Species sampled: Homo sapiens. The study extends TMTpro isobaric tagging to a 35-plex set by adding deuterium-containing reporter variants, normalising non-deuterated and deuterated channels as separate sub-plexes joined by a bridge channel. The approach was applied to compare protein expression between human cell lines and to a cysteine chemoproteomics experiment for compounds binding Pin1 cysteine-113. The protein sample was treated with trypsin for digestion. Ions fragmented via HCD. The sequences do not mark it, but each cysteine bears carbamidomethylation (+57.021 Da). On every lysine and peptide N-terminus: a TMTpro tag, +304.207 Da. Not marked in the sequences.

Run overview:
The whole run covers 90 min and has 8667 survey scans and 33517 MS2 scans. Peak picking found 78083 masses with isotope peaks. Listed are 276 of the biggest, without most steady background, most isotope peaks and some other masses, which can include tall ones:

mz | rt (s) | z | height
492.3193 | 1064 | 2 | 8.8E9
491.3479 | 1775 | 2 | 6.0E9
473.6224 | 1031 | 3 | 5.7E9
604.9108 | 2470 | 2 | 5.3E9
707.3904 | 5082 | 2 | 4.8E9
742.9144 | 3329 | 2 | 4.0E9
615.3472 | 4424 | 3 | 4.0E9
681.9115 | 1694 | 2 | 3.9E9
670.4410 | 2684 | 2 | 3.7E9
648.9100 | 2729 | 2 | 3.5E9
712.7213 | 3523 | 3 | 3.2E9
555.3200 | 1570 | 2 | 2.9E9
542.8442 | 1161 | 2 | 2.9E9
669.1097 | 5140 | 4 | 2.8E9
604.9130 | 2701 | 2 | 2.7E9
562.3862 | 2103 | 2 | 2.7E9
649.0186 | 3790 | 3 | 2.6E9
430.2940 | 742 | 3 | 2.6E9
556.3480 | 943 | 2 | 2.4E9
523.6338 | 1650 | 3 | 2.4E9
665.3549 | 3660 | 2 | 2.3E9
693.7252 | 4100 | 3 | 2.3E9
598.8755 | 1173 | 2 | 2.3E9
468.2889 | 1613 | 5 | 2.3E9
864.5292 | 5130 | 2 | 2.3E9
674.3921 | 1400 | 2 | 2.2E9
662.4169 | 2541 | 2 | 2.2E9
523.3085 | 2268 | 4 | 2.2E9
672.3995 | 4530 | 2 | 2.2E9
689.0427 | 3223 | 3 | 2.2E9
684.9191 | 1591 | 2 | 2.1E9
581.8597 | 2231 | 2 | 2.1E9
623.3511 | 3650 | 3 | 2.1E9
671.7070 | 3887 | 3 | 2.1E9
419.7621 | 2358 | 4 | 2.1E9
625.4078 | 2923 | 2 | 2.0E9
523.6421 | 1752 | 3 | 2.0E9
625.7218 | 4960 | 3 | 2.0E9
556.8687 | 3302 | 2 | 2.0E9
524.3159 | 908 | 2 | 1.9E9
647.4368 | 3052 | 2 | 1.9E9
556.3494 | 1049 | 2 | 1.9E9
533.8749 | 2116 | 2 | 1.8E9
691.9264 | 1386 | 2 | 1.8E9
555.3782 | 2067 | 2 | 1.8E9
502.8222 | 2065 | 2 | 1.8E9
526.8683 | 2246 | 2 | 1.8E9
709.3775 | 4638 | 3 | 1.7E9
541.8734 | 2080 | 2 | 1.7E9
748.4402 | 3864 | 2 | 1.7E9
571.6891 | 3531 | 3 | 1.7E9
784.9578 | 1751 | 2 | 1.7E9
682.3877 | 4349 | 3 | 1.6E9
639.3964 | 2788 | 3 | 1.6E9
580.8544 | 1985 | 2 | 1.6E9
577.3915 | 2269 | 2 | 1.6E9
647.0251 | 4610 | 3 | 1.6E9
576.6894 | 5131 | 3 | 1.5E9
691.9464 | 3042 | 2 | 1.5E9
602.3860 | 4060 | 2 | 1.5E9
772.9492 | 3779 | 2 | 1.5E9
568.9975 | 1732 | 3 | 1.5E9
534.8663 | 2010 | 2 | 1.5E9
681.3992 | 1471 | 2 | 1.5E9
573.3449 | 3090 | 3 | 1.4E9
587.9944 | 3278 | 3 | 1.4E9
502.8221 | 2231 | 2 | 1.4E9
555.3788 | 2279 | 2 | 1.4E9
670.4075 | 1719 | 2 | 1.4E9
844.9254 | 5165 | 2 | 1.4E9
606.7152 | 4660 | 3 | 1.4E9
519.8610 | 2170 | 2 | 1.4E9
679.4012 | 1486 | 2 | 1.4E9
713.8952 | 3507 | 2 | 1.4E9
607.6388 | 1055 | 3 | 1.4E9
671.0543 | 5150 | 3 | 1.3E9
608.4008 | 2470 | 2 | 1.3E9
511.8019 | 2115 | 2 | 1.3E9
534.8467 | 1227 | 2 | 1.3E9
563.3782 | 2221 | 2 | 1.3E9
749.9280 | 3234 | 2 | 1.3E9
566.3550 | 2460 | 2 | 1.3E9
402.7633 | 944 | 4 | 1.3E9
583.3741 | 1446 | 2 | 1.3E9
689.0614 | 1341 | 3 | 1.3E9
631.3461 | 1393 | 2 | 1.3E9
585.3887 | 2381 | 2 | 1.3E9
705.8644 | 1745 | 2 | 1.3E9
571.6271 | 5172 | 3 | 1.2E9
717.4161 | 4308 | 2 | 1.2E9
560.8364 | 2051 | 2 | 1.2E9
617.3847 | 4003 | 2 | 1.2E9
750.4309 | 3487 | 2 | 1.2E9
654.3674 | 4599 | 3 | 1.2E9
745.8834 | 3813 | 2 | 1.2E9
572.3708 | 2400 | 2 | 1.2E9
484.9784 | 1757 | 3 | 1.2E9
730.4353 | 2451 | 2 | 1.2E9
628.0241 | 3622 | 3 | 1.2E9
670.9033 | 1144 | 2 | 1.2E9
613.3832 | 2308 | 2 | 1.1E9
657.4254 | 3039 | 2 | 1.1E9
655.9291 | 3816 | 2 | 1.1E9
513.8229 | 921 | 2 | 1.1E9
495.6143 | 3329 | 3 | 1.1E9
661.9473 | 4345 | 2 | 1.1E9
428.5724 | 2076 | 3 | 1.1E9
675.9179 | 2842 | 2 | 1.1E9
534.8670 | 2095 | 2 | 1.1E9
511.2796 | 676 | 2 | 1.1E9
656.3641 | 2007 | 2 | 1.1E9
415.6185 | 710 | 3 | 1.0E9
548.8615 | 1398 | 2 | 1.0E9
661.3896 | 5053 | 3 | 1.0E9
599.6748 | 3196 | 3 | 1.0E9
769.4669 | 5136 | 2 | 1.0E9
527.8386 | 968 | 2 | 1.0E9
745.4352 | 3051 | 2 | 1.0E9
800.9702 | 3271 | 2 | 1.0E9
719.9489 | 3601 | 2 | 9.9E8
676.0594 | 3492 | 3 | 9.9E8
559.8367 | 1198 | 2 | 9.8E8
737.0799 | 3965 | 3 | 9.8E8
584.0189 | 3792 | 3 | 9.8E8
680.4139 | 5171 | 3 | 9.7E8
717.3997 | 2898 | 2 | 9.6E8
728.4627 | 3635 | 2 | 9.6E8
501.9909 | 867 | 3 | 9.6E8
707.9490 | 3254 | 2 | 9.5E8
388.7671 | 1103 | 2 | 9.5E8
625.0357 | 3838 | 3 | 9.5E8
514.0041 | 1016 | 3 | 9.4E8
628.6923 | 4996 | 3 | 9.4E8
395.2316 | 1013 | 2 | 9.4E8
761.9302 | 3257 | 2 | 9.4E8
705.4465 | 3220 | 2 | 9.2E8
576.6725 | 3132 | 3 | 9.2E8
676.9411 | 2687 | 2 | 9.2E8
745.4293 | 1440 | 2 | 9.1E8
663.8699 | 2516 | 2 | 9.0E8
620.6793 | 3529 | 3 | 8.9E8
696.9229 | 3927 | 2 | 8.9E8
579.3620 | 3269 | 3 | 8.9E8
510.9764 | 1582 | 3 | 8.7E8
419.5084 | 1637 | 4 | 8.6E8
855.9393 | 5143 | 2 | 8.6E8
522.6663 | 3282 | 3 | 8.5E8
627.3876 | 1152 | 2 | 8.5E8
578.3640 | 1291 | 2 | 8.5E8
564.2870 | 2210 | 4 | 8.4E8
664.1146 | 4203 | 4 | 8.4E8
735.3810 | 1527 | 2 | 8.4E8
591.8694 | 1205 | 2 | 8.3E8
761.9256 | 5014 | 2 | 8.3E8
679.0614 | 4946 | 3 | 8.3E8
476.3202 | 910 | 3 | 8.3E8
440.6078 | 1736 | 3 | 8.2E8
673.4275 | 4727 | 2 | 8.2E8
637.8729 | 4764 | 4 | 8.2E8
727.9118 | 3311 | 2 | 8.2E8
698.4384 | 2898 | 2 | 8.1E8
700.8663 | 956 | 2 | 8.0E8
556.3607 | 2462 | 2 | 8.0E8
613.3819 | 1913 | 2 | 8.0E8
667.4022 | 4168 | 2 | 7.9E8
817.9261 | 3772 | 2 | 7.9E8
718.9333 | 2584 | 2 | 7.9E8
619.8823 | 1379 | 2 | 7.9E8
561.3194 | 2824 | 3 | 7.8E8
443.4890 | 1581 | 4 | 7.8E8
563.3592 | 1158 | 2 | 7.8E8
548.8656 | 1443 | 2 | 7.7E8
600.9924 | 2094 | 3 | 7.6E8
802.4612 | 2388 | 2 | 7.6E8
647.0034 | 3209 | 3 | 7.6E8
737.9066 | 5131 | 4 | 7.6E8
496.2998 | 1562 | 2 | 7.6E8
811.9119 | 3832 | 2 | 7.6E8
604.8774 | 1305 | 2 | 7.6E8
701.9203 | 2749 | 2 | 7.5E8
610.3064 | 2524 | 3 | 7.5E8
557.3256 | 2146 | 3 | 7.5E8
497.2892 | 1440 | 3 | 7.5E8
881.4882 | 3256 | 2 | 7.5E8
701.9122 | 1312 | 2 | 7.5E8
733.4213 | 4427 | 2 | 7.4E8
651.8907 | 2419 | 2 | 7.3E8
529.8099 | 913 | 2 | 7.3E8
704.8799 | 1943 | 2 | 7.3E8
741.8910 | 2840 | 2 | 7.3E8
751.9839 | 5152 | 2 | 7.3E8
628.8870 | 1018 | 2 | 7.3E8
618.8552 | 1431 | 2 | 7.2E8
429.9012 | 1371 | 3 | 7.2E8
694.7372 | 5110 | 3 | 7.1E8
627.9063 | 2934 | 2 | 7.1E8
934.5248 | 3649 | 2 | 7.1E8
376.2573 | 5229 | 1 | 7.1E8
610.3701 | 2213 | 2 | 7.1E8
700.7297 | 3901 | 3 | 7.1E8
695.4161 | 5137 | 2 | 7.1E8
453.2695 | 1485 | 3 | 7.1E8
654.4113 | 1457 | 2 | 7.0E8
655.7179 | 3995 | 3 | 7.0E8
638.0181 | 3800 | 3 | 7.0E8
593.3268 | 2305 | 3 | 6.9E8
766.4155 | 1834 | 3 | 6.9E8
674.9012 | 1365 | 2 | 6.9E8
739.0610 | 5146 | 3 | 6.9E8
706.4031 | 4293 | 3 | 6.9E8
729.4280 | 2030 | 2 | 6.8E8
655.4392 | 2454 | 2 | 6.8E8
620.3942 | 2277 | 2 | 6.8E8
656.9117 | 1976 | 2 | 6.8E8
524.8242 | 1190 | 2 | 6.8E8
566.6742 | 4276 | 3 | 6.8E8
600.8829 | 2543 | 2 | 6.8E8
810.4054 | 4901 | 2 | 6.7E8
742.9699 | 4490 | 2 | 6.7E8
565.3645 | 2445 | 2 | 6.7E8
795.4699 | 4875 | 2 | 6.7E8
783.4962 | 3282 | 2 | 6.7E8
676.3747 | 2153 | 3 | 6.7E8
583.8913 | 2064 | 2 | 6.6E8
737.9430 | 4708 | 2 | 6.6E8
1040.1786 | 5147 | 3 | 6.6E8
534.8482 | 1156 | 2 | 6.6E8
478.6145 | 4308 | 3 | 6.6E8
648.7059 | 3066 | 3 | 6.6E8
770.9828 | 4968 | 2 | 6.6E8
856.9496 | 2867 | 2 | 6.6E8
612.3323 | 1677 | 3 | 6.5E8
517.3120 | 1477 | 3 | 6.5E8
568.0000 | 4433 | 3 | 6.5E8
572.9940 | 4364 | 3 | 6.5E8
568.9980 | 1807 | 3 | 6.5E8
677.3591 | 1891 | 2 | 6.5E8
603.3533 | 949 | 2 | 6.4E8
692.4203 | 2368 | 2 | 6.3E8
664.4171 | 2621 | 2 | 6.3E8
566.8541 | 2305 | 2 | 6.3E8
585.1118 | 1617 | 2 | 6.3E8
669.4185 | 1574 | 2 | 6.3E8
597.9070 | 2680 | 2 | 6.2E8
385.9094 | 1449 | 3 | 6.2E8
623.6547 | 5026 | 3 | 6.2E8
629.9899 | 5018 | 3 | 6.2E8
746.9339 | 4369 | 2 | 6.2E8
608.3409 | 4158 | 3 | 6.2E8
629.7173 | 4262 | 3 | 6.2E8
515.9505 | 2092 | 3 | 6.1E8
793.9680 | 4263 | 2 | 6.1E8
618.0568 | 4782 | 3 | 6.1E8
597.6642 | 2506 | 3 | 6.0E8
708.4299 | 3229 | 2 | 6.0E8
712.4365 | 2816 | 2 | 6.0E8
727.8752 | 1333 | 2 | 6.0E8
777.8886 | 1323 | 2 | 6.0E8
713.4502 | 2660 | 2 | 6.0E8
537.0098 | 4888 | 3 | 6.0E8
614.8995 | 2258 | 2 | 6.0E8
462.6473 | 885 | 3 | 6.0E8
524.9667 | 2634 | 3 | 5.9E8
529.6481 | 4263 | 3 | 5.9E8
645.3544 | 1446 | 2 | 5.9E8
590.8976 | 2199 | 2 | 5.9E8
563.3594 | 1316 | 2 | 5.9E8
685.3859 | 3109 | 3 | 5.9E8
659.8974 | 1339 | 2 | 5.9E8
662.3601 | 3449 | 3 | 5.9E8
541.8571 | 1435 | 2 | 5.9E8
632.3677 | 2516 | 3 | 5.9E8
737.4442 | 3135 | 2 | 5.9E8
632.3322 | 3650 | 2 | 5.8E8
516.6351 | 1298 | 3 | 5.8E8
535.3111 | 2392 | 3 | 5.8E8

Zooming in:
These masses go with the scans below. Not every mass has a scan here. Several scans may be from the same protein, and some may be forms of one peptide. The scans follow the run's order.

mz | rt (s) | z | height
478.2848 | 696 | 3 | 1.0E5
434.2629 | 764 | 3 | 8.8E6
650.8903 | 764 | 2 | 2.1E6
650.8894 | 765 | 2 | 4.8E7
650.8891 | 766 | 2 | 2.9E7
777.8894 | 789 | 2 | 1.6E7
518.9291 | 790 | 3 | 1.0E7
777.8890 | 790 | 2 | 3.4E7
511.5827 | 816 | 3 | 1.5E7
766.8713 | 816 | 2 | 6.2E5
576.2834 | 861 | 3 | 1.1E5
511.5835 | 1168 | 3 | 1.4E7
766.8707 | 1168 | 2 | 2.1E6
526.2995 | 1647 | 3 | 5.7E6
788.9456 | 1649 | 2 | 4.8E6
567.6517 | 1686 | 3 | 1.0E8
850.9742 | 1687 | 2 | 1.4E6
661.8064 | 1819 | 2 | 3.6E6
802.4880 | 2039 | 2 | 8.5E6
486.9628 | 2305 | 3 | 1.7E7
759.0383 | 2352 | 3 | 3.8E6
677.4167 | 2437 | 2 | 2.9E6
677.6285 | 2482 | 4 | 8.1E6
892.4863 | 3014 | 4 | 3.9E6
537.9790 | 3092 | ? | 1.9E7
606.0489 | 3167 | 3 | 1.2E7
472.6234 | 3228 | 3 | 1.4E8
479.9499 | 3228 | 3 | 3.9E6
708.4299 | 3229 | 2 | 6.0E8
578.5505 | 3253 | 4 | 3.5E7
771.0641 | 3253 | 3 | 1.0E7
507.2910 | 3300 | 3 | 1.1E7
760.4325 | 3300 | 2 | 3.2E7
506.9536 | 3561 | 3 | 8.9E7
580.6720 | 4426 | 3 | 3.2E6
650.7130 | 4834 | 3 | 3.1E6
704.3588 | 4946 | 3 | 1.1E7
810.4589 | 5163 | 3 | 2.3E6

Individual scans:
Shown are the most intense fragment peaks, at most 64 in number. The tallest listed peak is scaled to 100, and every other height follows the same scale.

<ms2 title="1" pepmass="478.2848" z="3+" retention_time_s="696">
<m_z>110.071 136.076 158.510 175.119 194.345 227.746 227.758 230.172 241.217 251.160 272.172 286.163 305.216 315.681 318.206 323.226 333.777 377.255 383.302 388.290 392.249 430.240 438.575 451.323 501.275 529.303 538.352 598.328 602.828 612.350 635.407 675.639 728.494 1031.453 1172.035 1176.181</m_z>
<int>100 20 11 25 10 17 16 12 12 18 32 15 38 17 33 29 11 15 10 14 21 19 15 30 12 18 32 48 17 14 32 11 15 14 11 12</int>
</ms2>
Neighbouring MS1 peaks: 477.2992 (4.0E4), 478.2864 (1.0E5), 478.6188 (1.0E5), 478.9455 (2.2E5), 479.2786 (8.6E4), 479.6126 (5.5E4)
Fragment ions:
immonium H: 110.071
tag ion: 305.216
b3^2: 315.681
y3^2: 318.206
b1: 392.249
y1: 451.323
b2: 529.303
y2: 538.352
b3-H2O: 612.350
y3: 635.407
Call: SHTPAPSK
Confidence: firm
Protein: Bromodomain and WD repeat-containing protein 1 (BRWD1, Q9NSI6)

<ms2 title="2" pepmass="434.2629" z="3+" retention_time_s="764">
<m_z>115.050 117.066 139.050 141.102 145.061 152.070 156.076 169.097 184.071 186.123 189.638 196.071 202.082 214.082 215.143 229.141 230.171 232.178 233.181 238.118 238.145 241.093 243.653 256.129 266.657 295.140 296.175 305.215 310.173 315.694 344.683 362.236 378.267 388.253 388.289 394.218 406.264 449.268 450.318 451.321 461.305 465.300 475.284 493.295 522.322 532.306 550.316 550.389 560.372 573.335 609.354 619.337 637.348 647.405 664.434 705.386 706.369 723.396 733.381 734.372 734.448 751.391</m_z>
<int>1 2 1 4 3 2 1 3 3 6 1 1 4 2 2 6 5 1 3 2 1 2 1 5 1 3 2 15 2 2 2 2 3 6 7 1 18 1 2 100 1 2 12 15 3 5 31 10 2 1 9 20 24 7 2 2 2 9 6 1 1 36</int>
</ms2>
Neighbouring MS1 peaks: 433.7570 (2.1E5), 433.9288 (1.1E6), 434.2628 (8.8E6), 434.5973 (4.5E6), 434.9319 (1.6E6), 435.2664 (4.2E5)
Fragment ions:
int. SG-CO: 117.066
int. SG: 145.061
int. SN-H2O: 184.071
int. SN: 202.082
tag ion: 305.215
a1: 378.267
b1: 406.264
y1: 451.321
a2: 465.300
b2-H2O: 475.284
b2: 493.295
a3: 522.322
b3-H2O: 532.306
b3: 550.316
y2: 550.389
a4: 609.354
b4-H2O: 619.337
b4: 637.348
y3-NH3: 647.405
y3: 664.434
a5: 723.396
b5-H2O: 733.381
b5-NH3: 734.372
b5: 751.391
Call: TSGSNVK
Confidence: firm
Protein: ATP synthase F(1) complex subunit epsilon, mitochondrial (ATP5F1E, P56381)

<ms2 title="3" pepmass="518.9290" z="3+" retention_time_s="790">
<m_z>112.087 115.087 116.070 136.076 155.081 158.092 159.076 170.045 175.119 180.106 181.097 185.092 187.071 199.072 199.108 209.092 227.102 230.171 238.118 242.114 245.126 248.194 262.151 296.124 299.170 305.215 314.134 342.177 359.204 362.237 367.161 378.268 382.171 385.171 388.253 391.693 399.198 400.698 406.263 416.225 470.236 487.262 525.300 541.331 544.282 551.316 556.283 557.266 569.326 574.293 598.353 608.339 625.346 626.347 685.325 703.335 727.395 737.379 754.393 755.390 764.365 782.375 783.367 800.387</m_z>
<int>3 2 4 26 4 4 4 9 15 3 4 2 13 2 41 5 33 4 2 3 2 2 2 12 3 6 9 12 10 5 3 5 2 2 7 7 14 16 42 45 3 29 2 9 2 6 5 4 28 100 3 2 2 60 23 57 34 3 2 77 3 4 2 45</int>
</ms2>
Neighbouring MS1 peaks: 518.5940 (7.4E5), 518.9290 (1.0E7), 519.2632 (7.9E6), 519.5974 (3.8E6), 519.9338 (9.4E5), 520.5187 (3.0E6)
Fragment ions:
immonium R-NH3: 112.087
immonium Y: 136.076
int. GP: 155.081
y1-NH3: 158.092
int. SA: 159.076
y1: 175.119
y3^2: 180.106
int. PS: 185.092
int. GE: 187.071
int. EP-CO: 199.108
int. EP-H2O: 209.092
int. EP: 227.102
int. GPS: 242.114
y2-NH3: 245.126
y2: 262.151
int. PES-H2O: 296.124
tag ion: 305.215
int. PES: 314.134
y3-NH3: 342.177
y3: 359.204
a1: 378.268
int. PESA: 385.171
y8-H2O^2: 391.693
y4-NH3: 399.198
y8^2: 400.698
b1: 406.263
y4: 416.225
y5-NH3: 470.236
y5: 487.262
a2: 541.331
b2-H2O: 551.316
y6-H2O: 556.283
y6-NH3: 557.266
b2: 569.326
y6: 574.293
a3: 598.353
b3-H2O: 608.339
b3: 626.347
y7-H2O: 685.325
y7: 703.335
a4: 727.395
b4-H2O: 737.379
b4: 755.390
y8-H2O: 782.375
y8-NH3: 783.367
y8: 800.387
Call: TYGEPESAGPSR
Confidence: firm
Protein: Emerin (EMD, P50402)

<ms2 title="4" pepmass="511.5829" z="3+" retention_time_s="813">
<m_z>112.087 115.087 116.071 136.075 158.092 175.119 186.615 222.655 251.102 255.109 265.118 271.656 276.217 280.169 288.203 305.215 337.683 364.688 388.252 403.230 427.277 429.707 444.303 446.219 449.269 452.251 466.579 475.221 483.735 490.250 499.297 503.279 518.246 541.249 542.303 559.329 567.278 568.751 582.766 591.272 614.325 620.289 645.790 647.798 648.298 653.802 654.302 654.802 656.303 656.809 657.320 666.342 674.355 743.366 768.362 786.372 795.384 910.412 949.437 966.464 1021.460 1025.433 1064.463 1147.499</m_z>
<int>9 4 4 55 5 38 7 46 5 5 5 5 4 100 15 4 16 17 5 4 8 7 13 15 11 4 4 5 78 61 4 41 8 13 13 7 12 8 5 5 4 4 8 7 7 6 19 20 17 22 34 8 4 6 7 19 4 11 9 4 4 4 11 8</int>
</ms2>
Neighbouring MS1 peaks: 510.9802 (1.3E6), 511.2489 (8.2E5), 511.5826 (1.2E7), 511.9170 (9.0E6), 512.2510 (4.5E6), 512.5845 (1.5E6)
Fragment ions:
immonium R-NH3: 112.087
immonium Y: 136.075
y1-NH3: 158.092
y1: 175.119
y3^2: 222.655
y4-NH3^2: 271.656
y4^2: 280.169
y2: 288.203
tag ion: 305.215
y5^2: 337.683
y3-NH3: 427.277
y3: 444.303
b1: 452.251
y7-NH3^2: 475.221
y7^2: 483.735
p-CH4SO^3: 490.250
b2-CH4SO: 503.279
y8^2: 541.249
y4-NH3: 542.303
y4: 559.329
b2: 567.278
b3-CH4SO: 666.342
y5: 674.355
y6-NH3: 786.372
b4-CH4SO: 795.384
b5-CH4SO: 910.412
y7-NH3: 949.437
y7: 966.464
b6-CH4SO: 1025.433
y8-NH3: 1064.463
Call: M[Oxidation]DYEDDRLR
Confidence: firm
Protein: Matrin-3 (MATR3, P43243)

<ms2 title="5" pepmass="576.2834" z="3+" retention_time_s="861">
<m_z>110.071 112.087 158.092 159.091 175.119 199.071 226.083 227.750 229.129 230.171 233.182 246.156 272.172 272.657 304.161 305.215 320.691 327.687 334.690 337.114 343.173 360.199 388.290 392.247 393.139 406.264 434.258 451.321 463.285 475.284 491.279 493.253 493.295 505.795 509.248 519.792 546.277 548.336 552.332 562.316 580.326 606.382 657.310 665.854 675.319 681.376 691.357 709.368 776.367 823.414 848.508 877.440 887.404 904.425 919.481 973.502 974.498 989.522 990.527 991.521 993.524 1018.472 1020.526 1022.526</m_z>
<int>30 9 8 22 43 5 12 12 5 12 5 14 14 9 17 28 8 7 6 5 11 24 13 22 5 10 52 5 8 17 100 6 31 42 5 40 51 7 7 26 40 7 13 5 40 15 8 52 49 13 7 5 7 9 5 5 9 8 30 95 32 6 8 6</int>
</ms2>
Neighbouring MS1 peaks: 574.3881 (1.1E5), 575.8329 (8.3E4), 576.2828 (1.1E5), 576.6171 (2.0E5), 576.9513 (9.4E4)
Fragment ions:
immonium R-NH3: 112.087
y1-NH3: 158.092
immonium W: 159.091
y1: 175.119
y2-NH3: 229.129
y2: 246.156
tag ion: 305.215
y3-NH3: 343.173
y3: 360.199
b1: 392.247
b2-H2O: 475.284
b2: 493.295
y4: 546.277
a3: 552.332
b3-H2O: 562.316
b3: 580.326
y5-H2O: 657.310
y5: 675.319
a4: 681.376
b4-H2O: 691.357
b4: 709.368
y6: 776.367
b5: 823.414
y7-NH3: 887.404
y7: 904.425
y8: 1018.472
Call: STSENQTEWNAR
Confidence: firm
Protein: Centrosomal P4.1-associated protein (CPAP, Q9HC77)

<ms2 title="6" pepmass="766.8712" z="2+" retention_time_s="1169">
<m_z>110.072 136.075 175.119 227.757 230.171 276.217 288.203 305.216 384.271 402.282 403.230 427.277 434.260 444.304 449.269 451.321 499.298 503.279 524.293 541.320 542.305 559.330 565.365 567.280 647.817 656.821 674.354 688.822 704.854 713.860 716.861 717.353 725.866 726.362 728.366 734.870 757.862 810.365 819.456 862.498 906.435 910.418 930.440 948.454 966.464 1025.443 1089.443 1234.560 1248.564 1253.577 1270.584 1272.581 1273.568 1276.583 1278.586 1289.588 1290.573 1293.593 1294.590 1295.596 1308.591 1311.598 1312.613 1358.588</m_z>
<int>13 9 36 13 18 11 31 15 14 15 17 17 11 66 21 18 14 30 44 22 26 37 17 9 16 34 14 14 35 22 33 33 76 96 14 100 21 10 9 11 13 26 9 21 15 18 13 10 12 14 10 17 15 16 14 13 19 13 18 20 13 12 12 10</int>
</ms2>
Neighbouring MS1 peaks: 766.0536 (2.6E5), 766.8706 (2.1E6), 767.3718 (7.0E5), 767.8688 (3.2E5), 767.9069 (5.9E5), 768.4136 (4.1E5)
The same neutral mass as scan 4, in a different charge state, but 6 min later. Recurring here: that scan's b2, y1, y2, y3, y4, y5 and y7.
Fragment ions:
immonium Y: 136.075
y1: 175.119
y2: 288.203
tag ion: 305.216
y3-NH3: 427.277
y3: 444.304
b2-CH4SO: 503.279
y4-H2O: 541.320
y4-NH3: 542.305
y4: 559.330
b2: 567.280
y5: 674.354
p-CH4SO^2: 734.870
p-H2O^2: 757.862
y7-H2O: 948.454
y7: 966.464
b6-CH4SO: 1025.443
b6: 1089.443
Call: M[Oxidation]DYEDDRLR
Confidence: firm
Protein: Matrin-3 (MATR3, P43243)

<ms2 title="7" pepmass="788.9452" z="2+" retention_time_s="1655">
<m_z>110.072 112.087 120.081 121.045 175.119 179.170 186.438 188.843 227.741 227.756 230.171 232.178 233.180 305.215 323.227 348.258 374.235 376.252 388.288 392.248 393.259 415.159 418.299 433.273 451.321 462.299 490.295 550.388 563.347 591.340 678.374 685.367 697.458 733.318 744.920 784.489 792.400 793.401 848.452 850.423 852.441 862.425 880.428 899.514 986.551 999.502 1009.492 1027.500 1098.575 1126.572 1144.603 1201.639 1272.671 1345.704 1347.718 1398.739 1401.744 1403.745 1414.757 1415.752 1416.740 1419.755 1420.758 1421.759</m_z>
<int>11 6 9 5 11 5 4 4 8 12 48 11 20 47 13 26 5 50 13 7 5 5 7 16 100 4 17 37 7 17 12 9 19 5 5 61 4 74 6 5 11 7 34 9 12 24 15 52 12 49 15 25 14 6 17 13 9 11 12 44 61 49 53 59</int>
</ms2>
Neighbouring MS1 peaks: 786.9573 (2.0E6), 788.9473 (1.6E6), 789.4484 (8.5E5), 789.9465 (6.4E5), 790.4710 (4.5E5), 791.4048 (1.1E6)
Fragment ions:
immonium F: 120.081
tag ion: 305.215
a1: 348.258
b1: 376.252
b2: 433.273
y1: 451.321
a3: 462.299
b3: 490.295
y2: 550.388
a4: 563.347
b4: 591.340
b5: 678.374
y3: 697.458
y4: 784.489
b6: 793.401
a7: 852.441
b7-H2O: 862.425
b7: 880.428
y5: 899.514
y6: 986.551
a8: 999.502
b8-H2O: 1009.492
b8: 1027.500
a9: 1098.575
b9: 1126.572
y9: 1201.639
Call: AGGTSDSFVK
Confidence: firm
Protein: Synaptotagmin-like protein 4 (SYTL4, Q96C24)

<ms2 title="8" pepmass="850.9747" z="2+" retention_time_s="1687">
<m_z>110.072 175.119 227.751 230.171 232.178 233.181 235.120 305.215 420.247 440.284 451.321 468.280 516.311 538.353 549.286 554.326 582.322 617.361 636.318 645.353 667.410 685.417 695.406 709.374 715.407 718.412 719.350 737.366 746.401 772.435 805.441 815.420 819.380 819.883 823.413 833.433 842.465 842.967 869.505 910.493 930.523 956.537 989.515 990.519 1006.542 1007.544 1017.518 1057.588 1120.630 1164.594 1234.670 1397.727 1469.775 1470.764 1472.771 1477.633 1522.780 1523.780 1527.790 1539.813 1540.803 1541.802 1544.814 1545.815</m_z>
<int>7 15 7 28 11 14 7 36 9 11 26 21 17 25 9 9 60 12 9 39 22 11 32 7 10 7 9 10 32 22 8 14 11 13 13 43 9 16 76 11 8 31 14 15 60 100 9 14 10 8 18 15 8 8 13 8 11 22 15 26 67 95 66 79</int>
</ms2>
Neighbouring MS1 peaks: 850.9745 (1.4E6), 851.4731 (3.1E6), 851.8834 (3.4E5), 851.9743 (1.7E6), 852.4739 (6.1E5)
Fragment ions:
immonium H: 110.072
y1: 175.119
tag ion: 305.215
a1: 440.284
b1: 468.280
a2: 554.326
b2: 582.322
a3: 667.410
b3: 695.406
y7: 715.407
y8: 772.435
p-NH3^2: 842.465
p-NH3^2 13C: 842.967
y10-NH3: 989.515
y10-NH3 13C: 990.519
y10: 1006.542
Call: YNIPHGPVVGSTR
Confidence: firm
Protein: Emerin (EMD, P50402)

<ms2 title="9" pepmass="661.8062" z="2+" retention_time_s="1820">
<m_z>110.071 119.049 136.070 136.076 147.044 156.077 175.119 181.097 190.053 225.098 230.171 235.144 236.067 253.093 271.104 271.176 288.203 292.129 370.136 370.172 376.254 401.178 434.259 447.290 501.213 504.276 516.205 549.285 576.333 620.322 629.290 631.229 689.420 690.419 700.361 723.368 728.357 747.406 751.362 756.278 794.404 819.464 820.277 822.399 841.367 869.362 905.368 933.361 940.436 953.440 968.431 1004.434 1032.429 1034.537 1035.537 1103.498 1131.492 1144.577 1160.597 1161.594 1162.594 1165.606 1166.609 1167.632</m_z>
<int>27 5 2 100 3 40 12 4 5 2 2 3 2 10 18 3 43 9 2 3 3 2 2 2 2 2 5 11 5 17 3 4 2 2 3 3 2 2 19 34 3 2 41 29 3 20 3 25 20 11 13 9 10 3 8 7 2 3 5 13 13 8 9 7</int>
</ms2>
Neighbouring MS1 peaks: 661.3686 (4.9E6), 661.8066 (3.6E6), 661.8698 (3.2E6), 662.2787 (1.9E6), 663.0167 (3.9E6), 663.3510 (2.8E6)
Fragment ions:
immonium H: 110.071
y1: 156.077
y2-H2O: 253.093
y2: 271.104
y3: 370.172
b1: 434.259
y4: 501.213
b2: 549.285
b3: 620.322
a4: 723.368
b4: 751.362
a5: 794.404
b5: 822.399
b6: 953.440
Call: EDAMAMVDH
Confidence: firm
Protein: Matrin-3 (MATR3, P43243)

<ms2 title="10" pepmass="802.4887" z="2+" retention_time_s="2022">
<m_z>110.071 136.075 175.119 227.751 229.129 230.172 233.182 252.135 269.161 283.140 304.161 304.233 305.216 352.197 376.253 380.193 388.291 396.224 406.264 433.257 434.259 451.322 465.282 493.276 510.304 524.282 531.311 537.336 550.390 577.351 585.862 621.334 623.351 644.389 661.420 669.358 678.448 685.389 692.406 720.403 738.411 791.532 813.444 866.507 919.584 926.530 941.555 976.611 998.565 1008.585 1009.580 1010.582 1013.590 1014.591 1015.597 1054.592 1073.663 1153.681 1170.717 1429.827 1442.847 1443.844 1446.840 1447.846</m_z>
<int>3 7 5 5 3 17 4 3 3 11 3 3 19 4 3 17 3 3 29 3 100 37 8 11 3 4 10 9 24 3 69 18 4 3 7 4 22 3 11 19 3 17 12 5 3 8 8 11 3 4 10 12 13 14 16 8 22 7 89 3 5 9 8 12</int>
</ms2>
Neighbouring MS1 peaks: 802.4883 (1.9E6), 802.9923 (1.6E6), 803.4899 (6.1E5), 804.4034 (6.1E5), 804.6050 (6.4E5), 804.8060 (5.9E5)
Fragment ions:
int. PPG: 252.135
int. PGQ: 283.140
tag ion: 305.216
int. PPGQ: 380.193
int. PGQL: 396.224
a1: 406.264
b1: 434.259
y1: 451.322
int. PPGQL: 493.276
int. PGQLQ: 524.282
b2: 531.311
y7^2: 537.336
y2: 550.390
y8-NH3^2: 577.351
y8^2: 585.862
int. PPGQLQ: 621.334
int. PGQLQV: 623.351
y3-NH3: 661.420
y3: 678.448
b4: 685.389
y4: 791.532
b5: 813.444
y5: 919.584
b6: 926.530
y6: 976.611
b7: 1054.592
y7: 1073.663
y8-NH3: 1153.681
y8: 1170.717
Call: EPPGQLQVK
Confidence: firm
Protein: Cip1-interacting zinc finger protein (CIZ1, Q9ULV3)

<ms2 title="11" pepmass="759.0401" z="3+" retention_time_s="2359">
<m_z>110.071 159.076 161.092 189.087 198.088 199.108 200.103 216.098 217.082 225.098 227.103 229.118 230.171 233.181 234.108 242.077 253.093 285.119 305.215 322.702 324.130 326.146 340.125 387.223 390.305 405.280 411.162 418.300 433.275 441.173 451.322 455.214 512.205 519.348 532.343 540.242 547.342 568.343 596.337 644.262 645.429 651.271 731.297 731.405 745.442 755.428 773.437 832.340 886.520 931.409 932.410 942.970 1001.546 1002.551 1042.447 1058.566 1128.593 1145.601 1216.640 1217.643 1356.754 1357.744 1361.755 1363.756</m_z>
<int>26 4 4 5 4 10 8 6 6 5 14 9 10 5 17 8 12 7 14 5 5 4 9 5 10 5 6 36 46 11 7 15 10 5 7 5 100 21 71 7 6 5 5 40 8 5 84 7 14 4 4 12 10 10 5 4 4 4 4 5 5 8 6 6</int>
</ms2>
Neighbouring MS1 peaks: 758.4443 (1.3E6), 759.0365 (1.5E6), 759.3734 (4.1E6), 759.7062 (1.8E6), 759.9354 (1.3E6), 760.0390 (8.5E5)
Fragment ions:
immonium H: 110.071
int. SA: 159.076
int. TS-CO: 161.092
int. TS: 189.087
int. EP-CO: 199.108
int. AQ: 200.103
y2-H2O: 216.098
y2-NH3: 217.082
int. SH: 225.098
int. EP: 227.103
int. LD: 229.118
y2: 234.108
int. HD: 253.093
tag ion: 305.215
int. HDA: 324.130
int. TSH: 326.146
int. SHD: 340.125
a1: 390.305
int. SHDA: 411.162
b1: 418.300
int. TSHD: 441.173
int. PELD: 455.214
a2: 519.348
b2: 547.342
y6: 644.262
y7: 731.297
a4: 745.442
b4-H2O: 755.428
b4: 773.437
y8: 832.340
b5: 886.520
y9: 931.409
y9 13C: 932.410
b6: 1001.546
b6 13C: 1002.551
y10-NH3: 1042.447
b7: 1058.566
b8: 1145.601
b9: 1216.640
b9 13C: 1217.643
Call: IEPELDGSAQVTSHDASTN
Confidence: firm
Protein: Glucose-6-phosphate isomerase (GPI, P06744)

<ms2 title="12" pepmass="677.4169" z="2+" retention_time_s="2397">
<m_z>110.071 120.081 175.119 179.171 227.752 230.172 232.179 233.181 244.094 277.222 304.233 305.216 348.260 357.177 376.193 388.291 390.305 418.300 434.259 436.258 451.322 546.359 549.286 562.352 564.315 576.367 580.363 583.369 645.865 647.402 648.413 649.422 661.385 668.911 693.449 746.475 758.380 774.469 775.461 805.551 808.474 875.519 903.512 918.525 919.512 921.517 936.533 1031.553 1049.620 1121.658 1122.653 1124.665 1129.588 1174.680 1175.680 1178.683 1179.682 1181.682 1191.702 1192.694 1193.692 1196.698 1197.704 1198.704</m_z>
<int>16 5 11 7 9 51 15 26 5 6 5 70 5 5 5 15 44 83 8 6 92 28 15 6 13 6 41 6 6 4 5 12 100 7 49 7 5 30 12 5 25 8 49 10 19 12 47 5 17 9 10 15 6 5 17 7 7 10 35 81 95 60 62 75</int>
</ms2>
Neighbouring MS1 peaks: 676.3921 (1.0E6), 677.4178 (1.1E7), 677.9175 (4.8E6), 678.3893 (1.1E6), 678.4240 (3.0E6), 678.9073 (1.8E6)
Fragment ions:
tag ion: 305.216
a1: 348.260
y1: 451.322
b3: 546.359
y2-H2O: 562.352
y2: 580.363
b4: 661.385
y3: 693.449
a5: 746.475
b5: 774.469
y4: 808.474
a6: 875.519
b6: 903.512
Call: AAVDLEK
Confidence: tentative
Competing matches: GALDLEK (speculative)
Different peptides fit this precursor.
Protein: ATP-dependent 6-phosphofructokinase, liver type (PFKL, P17858), if the peptide is right

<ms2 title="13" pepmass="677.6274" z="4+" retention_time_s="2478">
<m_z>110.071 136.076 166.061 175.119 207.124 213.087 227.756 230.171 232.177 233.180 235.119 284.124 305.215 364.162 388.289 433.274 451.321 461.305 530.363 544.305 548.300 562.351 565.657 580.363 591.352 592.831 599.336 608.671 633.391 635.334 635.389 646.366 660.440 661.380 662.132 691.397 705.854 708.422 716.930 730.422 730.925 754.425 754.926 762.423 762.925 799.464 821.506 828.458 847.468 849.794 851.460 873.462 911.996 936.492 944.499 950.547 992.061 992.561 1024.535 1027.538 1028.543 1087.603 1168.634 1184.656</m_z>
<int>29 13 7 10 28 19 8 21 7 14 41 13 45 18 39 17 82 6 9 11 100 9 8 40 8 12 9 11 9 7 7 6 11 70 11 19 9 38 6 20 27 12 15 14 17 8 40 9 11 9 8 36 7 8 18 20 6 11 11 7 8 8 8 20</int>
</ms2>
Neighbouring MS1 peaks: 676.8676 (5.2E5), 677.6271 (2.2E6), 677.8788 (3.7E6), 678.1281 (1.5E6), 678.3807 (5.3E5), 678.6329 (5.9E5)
Fragment ions:
immonium H: 110.071
int. PH-CO: 207.124
int. PD: 213.087
int. PH: 235.119
int. PDA: 284.124
tag ion: 305.215
int. PHE: 364.162
b1: 433.274
y1: 451.321
int. KP: 530.363
y6^2: 544.305
b2: 548.300
y2-H2O: 562.351
y2: 580.363
y7^2: 592.831
a3: 633.391
b3: 661.380
y3-NH3: 691.397
y3: 708.422
b8^2: 762.423
b8^2 13C: 762.925
y4: 821.506
b5: 873.462
b6: 944.499
y5: 950.547
b7-CH4SO: 1027.538
b7-CH4SO 13C: 1028.543
y6: 1087.603
y7: 1184.656
Call: QDLPDAM[Oxidation]KPHEIQEK
Confidence: firm
Protein: ADP-ribosylation factor 6 (ARF6, P62330)

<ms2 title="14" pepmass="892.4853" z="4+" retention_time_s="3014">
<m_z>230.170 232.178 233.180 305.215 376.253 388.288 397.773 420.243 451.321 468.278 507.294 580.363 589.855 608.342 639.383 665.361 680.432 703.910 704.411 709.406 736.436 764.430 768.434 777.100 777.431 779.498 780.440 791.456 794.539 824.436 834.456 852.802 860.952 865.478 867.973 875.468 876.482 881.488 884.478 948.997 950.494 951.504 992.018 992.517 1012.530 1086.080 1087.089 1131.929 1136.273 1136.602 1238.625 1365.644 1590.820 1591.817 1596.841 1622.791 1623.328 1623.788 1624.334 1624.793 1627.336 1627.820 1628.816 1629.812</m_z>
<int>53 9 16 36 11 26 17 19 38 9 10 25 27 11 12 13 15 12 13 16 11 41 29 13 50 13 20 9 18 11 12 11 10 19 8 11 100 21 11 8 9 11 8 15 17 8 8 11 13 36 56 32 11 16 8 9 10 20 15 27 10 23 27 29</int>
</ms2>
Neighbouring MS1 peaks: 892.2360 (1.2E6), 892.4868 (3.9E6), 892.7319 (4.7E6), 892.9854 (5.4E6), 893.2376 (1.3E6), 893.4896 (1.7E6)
Fragment ions:
tag ion: 305.215
b2^2: 397.773
y1: 451.321
y2: 580.363
b6^2: 589.855
b7^2: 639.383
b8^2: 703.910
b8^2 13C: 704.411
y3: 709.406
b9^2: 768.434
b13^3: 777.100
y4: 780.440
b2: 794.539
b11-H2O^2: 875.468
y5: 881.488
b11^2: 884.478
b12^2: 948.997
y6: 1012.530
y8: 1238.625
Call: GKPTGEVEEMTEKPEMTAEEK
Confidence: firm
Protein: Cilia- and flagella-associated protein 36 (CFAP36, Q96G28)

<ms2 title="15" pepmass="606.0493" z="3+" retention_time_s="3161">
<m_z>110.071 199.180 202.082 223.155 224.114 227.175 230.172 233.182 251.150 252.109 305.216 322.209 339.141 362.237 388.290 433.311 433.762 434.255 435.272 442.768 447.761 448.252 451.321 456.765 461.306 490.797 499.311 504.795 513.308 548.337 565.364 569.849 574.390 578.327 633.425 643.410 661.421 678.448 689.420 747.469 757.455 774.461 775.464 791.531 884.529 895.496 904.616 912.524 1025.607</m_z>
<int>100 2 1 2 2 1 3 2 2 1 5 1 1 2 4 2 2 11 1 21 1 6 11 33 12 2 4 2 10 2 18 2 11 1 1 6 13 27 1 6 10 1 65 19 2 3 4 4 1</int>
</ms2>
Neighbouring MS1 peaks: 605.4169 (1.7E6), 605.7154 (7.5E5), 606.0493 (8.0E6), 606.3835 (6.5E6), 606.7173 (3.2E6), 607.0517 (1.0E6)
Fragment ions:
immonium H: 110.071
int. LI-CO: 199.180
int. SN: 202.082
int. HL-CO: 223.155
int. NH-CO: 224.114
int. LI: 227.175
int. HL: 251.150
int. NH: 252.109
tag ion: 305.216
int. SNH: 339.141
b1: 362.237
a2: 433.311
b6-H2O^2: 447.761
b6-NH3^2: 448.252
y1: 451.321
b6^2: 456.765
b2: 461.306
b7-NH3^2: 504.795
b7^2: 513.308
y2-NH3: 548.337
y2: 565.364
b8^2: 569.849
b3: 574.390
a4: 633.425
b4-H2O: 643.410
b4: 661.421
y3: 678.448
a5: 747.469
b5-H2O: 757.455
b5: 775.464
y4: 791.531
a6: 884.529
b6-NH3: 895.496
y5: 904.616
b6: 912.524
b7: 1025.607
Call: GVISNHLILNK
Confidence: firm
Protein: Matrin-3 (MATR3, P43243)

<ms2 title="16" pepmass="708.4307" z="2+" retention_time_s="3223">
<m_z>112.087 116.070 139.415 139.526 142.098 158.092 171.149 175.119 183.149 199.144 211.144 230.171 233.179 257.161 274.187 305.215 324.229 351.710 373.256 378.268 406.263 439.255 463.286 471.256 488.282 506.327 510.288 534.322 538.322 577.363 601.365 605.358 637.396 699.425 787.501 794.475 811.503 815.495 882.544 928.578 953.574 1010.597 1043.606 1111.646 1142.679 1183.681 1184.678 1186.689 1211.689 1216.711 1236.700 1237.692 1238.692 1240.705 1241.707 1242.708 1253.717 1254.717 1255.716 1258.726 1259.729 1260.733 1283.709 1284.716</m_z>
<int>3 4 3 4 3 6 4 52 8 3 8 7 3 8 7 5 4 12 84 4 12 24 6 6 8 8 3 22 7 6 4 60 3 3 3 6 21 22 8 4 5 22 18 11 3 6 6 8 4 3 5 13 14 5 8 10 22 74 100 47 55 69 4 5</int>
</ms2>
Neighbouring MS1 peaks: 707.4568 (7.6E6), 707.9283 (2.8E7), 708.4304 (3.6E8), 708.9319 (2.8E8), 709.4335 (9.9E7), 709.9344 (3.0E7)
Fragment ions:
immonium R-NH3: 112.087
y1-NH3: 158.092
int. VV-CO: 171.149
y1: 175.119
int. PI-CO: 183.149
int. VV: 199.144
int. PI: 211.144
y2-NH3: 257.161
y2: 274.187
tag ion: 305.215
int. PII: 324.229
y3: 373.256
a1: 378.268
b1: 406.263
int. PIID: 439.255
b2: 463.286
y4-NH3: 471.256
y4: 488.282
a3: 506.327
b3: 534.322
int. PIIDV: 538.322
a4: 577.363
y5: 601.365
b4: 605.358
int. PIIDVV: 637.396
p-H2O^2: 699.425
a6: 787.501
y7-NH3: 794.475
y7: 811.503
b6: 815.495
y8: 882.544
b7: 928.578
y9: 953.574
y10: 1010.597
b8: 1043.606
b9: 1142.679
Call: TGAAPIIDVVR
Confidence: firm
Protein: Large ribosomal subunit protein uL15 (RPL27A, P46776)

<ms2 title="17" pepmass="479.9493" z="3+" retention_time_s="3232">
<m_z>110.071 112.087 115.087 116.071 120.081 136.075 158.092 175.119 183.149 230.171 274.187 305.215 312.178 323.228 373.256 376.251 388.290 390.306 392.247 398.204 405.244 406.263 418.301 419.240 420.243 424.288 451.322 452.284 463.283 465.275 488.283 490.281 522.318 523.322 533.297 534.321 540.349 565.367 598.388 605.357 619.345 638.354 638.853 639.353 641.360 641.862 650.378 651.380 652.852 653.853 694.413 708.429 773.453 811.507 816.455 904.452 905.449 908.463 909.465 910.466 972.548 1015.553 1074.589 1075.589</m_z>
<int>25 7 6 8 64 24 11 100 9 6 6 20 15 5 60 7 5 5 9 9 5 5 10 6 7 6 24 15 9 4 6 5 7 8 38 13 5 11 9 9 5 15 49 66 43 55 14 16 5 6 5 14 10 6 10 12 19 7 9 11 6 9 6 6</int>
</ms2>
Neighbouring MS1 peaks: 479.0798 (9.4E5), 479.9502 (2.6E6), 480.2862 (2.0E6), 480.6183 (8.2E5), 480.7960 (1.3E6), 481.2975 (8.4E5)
Compared with scan 16, this peptide measures about 21.98 Da heavier. Recurring here: scan 16's b1, b2, b3, b4, y1, y2 and y3.
Fragment ions:
immonium R-NH3: 112.087
y1-NH3: 158.092
y1: 175.119
y2: 274.187
tag ion: 305.215
y5^2: 312.178
y3: 373.256
b1: 406.263
b2: 463.283
y9^2: 488.283
b3: 534.321
b4: 605.357
y7-NH3: 816.455
y10-NH3: 1015.553
Call: TGAAPIIDVVR plus a sodium ion in place of a proton (+21.982 Da), site not determined
Confidence: good
Protein: Large ribosomal subunit protein uL15 (RPL27A, P46776)

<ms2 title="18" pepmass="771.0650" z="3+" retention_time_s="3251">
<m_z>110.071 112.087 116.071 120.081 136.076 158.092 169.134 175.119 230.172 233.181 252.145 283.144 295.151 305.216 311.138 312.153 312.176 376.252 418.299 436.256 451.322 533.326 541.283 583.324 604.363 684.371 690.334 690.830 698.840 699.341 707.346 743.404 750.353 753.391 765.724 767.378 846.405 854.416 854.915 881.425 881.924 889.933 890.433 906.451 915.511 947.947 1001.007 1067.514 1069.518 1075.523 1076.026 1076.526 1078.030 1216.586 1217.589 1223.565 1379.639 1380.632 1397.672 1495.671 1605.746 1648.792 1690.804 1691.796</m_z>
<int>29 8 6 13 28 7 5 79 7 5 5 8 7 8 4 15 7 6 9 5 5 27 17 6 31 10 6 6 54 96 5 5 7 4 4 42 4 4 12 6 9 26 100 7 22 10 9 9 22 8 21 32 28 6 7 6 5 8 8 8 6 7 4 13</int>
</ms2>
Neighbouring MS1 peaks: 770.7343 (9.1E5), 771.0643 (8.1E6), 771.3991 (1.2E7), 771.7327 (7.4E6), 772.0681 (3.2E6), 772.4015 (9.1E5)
Fragment ions:
immonium H: 110.071
immonium R-NH3: 112.087
immonium F: 120.081
immonium Y: 136.076
y1-NH3: 158.092
y1: 175.119
int. YF-CO: 283.144
y2-NH3: 295.151
tag ion: 305.216
int. YF: 311.138
int. PVD: 312.153
y2: 312.176
b1: 418.299
b2: 533.326
y4: 541.283
b3: 604.363
y10-NH3^2: 690.334
y10-NH3^2 13C: 690.830
y10^2: 698.840
y6-NH3: 750.353
y6: 767.378
y13^2: 854.416
y14-NH3^2: 881.425
y14-NH3^2 13C: 881.924
y14^2: 889.933
y7-NH3: 906.451
b6: 915.511
y8-NH3: 1069.518
y9-NH3: 1216.586
y9-NH3 13C: 1217.589
y10-NH3: 1379.639
y10-NH3 13C: 1380.632
y13-NH3: 1690.804
Call: LDAPVDYFYRPETQHR
Confidence: firm
Protein: General transcription factor 3C polypeptide 5 (GTF3C5, Q9Y5Q8)

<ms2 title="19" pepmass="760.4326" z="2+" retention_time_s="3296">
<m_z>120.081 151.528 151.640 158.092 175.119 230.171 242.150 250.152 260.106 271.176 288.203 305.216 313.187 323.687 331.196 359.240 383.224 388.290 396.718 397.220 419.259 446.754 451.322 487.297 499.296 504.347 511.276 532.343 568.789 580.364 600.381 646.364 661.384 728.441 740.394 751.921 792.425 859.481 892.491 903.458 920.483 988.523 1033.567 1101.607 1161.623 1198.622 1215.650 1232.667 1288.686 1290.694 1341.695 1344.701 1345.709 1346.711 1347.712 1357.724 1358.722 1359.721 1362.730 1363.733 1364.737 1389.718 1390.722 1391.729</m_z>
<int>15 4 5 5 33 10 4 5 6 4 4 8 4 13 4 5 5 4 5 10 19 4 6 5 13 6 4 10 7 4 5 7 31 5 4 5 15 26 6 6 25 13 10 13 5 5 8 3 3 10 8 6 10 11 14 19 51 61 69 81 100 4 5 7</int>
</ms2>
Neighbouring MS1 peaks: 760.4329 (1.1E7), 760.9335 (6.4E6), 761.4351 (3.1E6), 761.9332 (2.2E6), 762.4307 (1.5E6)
Fragment ions:
y1-NH3: 158.092
y1: 175.119
y2-NH3: 271.176
y2: 288.203
tag ion: 305.216
int. LQA: 313.187
y3: 359.240
b1: 419.259
y4: 487.297
a2: 504.347
b2: 532.343
y5: 600.381
b3: 661.384
y6: 728.441
p-NH3^2: 751.921
b4: 792.425
y7: 859.481
a5: 892.491
b5-NH3: 903.458
b5: 920.483
y8: 988.523
b6: 1033.567
y9: 1101.607
b7: 1161.623
b8: 1232.667
Call: NIEMQLQAIR
Confidence: firm
Protein: Cilia- and flagella-associated protein 36 (CFAP36, Q96G28)

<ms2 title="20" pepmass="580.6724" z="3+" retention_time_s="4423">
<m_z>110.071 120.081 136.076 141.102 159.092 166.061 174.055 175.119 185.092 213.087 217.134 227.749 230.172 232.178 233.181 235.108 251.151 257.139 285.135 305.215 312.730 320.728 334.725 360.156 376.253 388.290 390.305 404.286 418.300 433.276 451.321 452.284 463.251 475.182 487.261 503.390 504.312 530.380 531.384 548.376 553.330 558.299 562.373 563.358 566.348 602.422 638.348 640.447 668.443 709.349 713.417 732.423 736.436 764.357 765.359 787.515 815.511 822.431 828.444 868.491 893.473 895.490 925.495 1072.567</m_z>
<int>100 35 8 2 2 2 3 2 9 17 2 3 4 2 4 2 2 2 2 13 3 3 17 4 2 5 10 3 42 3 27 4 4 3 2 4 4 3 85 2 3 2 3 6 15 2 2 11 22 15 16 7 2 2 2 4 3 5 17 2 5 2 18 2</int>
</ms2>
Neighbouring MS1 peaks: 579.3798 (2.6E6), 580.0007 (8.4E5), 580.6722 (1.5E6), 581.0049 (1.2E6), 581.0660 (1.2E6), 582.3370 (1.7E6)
Fragment ions:
immonium H: 110.071
immonium F: 120.081
int. PD-CO: 185.092
int. PD: 213.087
int. IH: 251.151
int. HF-CO: 257.139
int. HF: 285.135
tag ion: 305.215
b3^2: 334.725
int. FPD: 360.156
a1: 390.305
b1: 418.300
y1: 451.321
y5^2: 463.251
int. PDFD: 475.182
a2: 503.390
b2: 531.384
y2: 566.348
a3: 640.447
b3: 668.443
y3: 713.417
a4: 787.515
b4: 815.511
y4: 828.444
y5: 925.495
y6: 1072.567
Call: IIHFPDFDK
Confidence: firm
Protein: Nucleotide sugar transporter SLC35D2 (SLC35D2, Q76EJ3)

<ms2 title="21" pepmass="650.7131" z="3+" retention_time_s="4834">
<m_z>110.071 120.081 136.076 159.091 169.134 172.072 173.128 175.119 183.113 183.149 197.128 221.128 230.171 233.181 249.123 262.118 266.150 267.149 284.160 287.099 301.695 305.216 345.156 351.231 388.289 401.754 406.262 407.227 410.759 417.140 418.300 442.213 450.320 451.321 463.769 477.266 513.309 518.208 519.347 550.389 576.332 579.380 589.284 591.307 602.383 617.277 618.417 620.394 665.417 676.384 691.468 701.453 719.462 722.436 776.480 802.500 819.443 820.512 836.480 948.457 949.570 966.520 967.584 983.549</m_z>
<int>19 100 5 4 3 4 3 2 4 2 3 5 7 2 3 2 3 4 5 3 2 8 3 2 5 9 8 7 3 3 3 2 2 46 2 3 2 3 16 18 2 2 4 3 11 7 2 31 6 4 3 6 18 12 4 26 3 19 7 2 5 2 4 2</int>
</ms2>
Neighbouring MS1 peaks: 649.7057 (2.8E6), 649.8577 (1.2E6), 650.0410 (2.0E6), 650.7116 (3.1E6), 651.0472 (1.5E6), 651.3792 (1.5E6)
Fragment ions:
immonium F: 120.081
int. NG: 172.072
int. TF-CO: 221.128
int. TF: 249.123
int. FN: 262.118
int. NGD: 287.099
tag ion: 305.216
b1: 406.262
y1: 451.321
b2: 519.347
y2: 550.389
b3-H2O: 602.383
b3: 620.394
y3: 665.417
a4: 691.468
b4-H2O: 701.453
b4: 719.462
y4: 722.436
b5-H2O: 802.500
b5: 820.512
y5: 836.480
b6-H2O: 949.570
y6-NH3: 966.520
b6: 967.584
y6: 983.549
Call: TITVTFFNGDVK
Confidence: firm
Protein: Centrosomal P4.1-associated protein (CPAP, Q9HC77)

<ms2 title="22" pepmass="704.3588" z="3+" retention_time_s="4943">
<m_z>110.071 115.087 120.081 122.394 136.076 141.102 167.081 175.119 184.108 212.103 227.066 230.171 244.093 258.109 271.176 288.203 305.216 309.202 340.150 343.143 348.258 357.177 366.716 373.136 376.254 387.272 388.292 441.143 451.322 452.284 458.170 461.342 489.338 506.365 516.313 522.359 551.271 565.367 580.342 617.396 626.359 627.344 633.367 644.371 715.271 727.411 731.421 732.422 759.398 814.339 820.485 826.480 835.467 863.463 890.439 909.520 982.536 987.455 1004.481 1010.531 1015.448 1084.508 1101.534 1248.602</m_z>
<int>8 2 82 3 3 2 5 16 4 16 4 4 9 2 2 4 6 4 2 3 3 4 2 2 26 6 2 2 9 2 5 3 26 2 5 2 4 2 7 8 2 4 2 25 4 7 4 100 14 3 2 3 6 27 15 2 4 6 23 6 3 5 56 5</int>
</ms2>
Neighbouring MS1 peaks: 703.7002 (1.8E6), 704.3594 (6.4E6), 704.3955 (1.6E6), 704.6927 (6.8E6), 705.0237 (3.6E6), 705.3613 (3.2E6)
Fragment ions:
immonium F: 120.081
y1: 175.119
int. PN-CO: 184.108
int. PN: 212.103
int. QD: 244.093
int. QE: 258.109
y2-NH3: 271.176
y2: 288.203
tag ion: 305.216
int. PNM: 343.143
a1: 348.258
int. IQD: 357.177
int. DQE: 373.136
b1: 376.254
y3: 387.272
int. PNMD: 458.170
a2: 461.342
b2: 489.338
y4: 516.313
y9^2: 551.271
b3: 617.396
y5-H2O: 626.359
y5-NH3: 627.344
y5: 644.371
int. PNMDQE: 715.271
b4: 732.422
y6: 759.398
a5: 835.467
b5: 863.463
y7: 890.439
a6: 982.536
y8-NH3: 987.455
y8: 1004.481
b6: 1010.531
y9-NH3: 1084.508
y9: 1101.534
y10: 1248.602
Call: AIQDMFPNMDQEVIR
Confidence: firm
Protein: Toll-interacting protein (TOLLIP, Q9H0E2)

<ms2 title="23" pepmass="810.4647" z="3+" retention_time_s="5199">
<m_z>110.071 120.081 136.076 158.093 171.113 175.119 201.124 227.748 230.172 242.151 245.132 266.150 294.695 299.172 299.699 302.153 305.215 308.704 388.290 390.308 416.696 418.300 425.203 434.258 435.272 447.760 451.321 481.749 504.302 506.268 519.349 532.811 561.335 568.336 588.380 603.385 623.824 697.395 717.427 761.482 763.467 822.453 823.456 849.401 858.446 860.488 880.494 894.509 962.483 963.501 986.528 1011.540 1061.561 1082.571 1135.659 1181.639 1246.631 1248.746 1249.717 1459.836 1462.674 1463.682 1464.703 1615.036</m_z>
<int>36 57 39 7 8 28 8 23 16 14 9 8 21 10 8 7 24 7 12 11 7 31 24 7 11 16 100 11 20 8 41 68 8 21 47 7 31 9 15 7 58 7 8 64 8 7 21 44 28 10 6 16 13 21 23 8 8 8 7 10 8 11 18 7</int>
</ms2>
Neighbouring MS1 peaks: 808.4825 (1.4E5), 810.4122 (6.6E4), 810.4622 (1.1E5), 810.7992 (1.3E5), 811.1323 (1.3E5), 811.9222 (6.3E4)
Fragment ions:
immonium H: 110.071
immonium F: 120.081
immonium Y: 136.076
int. LG: 171.113
int. LGA: 242.151
int. PF: 245.132
y2^2: 294.695
int. MLG: 302.153
tag ion: 305.215
a1: 390.308
b1: 418.300
y1: 451.321
y5^2: 506.268
b2: 519.349
y2: 588.380
y3: 717.427
b4: 763.467
y4: 880.494
b5: 894.509
y5: 1011.540
y6: 1082.571
b8: 1135.659
y7: 1181.639
b9: 1248.746
Call: LTPFMLGALVAMYEHK
Confidence: good
Protein: Glucose-6-phosphate isomerase (GPI, P06744)

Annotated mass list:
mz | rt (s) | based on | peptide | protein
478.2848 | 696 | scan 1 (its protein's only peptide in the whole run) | SHTPAPSK | BRWD1 (rests on one peptide)
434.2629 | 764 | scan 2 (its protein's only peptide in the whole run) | TSGSNVK | ATP5F1E (rests on one peptide)
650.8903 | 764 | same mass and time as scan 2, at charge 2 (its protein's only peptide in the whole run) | TSGSNVK | ATP5F1E (rests on one peptide)
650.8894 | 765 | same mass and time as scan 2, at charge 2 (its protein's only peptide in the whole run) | TSGSNVK | ATP5F1E (rests on one peptide)
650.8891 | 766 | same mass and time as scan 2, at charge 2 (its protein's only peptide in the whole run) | TSGSNVK | ATP5F1E (rests on one peptide)
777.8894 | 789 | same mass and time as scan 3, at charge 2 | TYGEPESAGPSR | EMD
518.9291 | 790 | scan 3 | TYGEPESAGPSR | EMD
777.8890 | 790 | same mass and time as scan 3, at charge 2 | TYGEPESAGPSR | EMD
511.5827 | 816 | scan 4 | M[Oxidation]DYEDDRLR | MATR3
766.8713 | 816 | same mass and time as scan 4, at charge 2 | M[Oxidation]DYEDDRLR | MATR3
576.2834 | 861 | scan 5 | STSENQTEWNAR | CPAP
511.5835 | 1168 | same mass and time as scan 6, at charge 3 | M[Oxidation]DYEDDRLR | MATR3
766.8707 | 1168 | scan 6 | M[Oxidation]DYEDDRLR | MATR3
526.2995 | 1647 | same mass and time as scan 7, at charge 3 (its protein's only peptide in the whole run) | AGGTSDSFVK | SYTL4 (rests on one peptide)
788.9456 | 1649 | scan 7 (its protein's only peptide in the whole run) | AGGTSDSFVK | SYTL4 (rests on one peptide)
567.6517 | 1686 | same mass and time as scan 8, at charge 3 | YNIPHGPVVGSTR | EMD
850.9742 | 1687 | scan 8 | YNIPHGPVVGSTR | EMD
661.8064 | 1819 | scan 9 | EDAMAMVDH | MATR3
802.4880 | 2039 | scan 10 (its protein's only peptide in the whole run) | EPPGQLQVK | CIZ1 (rests on one peptide)
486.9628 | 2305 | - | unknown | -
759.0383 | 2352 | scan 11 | IEPELDGSAQVTSHDASTN | GPI
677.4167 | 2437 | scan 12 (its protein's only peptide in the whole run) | AAVDLEK (only a guess) | PFKL, if the peptide is right (rests on one peptide)
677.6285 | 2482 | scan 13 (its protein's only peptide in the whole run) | QDLPDAM[Oxidation]KPHEIQEK | ARF6 (rests on one peptide)
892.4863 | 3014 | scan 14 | GKPTGEVEEMTEKPEMTAEEK | CFAP36
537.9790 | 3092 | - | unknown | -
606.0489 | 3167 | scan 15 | GVISNHLILNK | MATR3
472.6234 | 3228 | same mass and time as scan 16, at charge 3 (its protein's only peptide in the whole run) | TGAAPIIDVVR | RPL27A (rests on one peptide)
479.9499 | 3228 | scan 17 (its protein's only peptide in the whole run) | TGAAPIIDVVR with a sodium ion in place of a proton (+21.982 Da) (unlocalised) | RPL27A (rests on one peptide)
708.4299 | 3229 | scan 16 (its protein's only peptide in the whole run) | TGAAPIIDVVR | RPL27A (rests on one peptide)
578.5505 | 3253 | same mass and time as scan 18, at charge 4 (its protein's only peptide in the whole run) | LDAPVDYFYRPETQHR | GTF3C5 (rests on one peptide)
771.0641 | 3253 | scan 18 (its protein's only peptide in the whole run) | LDAPVDYFYRPETQHR | GTF3C5 (rests on one peptide)
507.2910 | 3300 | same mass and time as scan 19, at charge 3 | NIEMQLQAIR | CFAP36
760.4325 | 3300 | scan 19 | NIEMQLQAIR | CFAP36
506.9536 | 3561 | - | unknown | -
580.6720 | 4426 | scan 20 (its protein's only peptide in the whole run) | IIHFPDFDK | SLC35D2 (rests on one peptide)
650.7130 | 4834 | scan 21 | TITVTFFNGDVK | CPAP
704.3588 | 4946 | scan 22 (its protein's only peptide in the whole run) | AIQDMFPNMDQEVIR | TOLLIP (rests on one peptide)
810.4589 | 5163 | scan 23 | LTPFMLGALVAMYEHK | GPI

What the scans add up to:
- Scans 3 and 8: 2 peptides of Emerin (EMD, P50402). These scans cover residues 19-31 and 104-115 of its 254 residues.
- Scans 4, 6, 9 and 15: 3 peptides of Matrin-3 (MATR3, P43243). These scans cover residues 217-225, 423-433 and 543-551 of its 847 residues.
- Scans 5 and 21: 2 peptides of Centrosomal P4.1-associated protein (CPAP, Q9HC77). These scans cover residues 681-692 and 1187-1198 of its 1338 residues.
- Scans 11 and 23: 2 peptides of Glucose-6-phosphate isomerase (GPI, P06744). These scans cover residues 482-497 and 525-543 of its 558 residues.
- Scans 14 and 19: 2 peptides of Cilia- and flagella-associated protein 36 (CFAP36, Q96G28). These scans cover residues 117-126 and 302-322 of its 342 residues.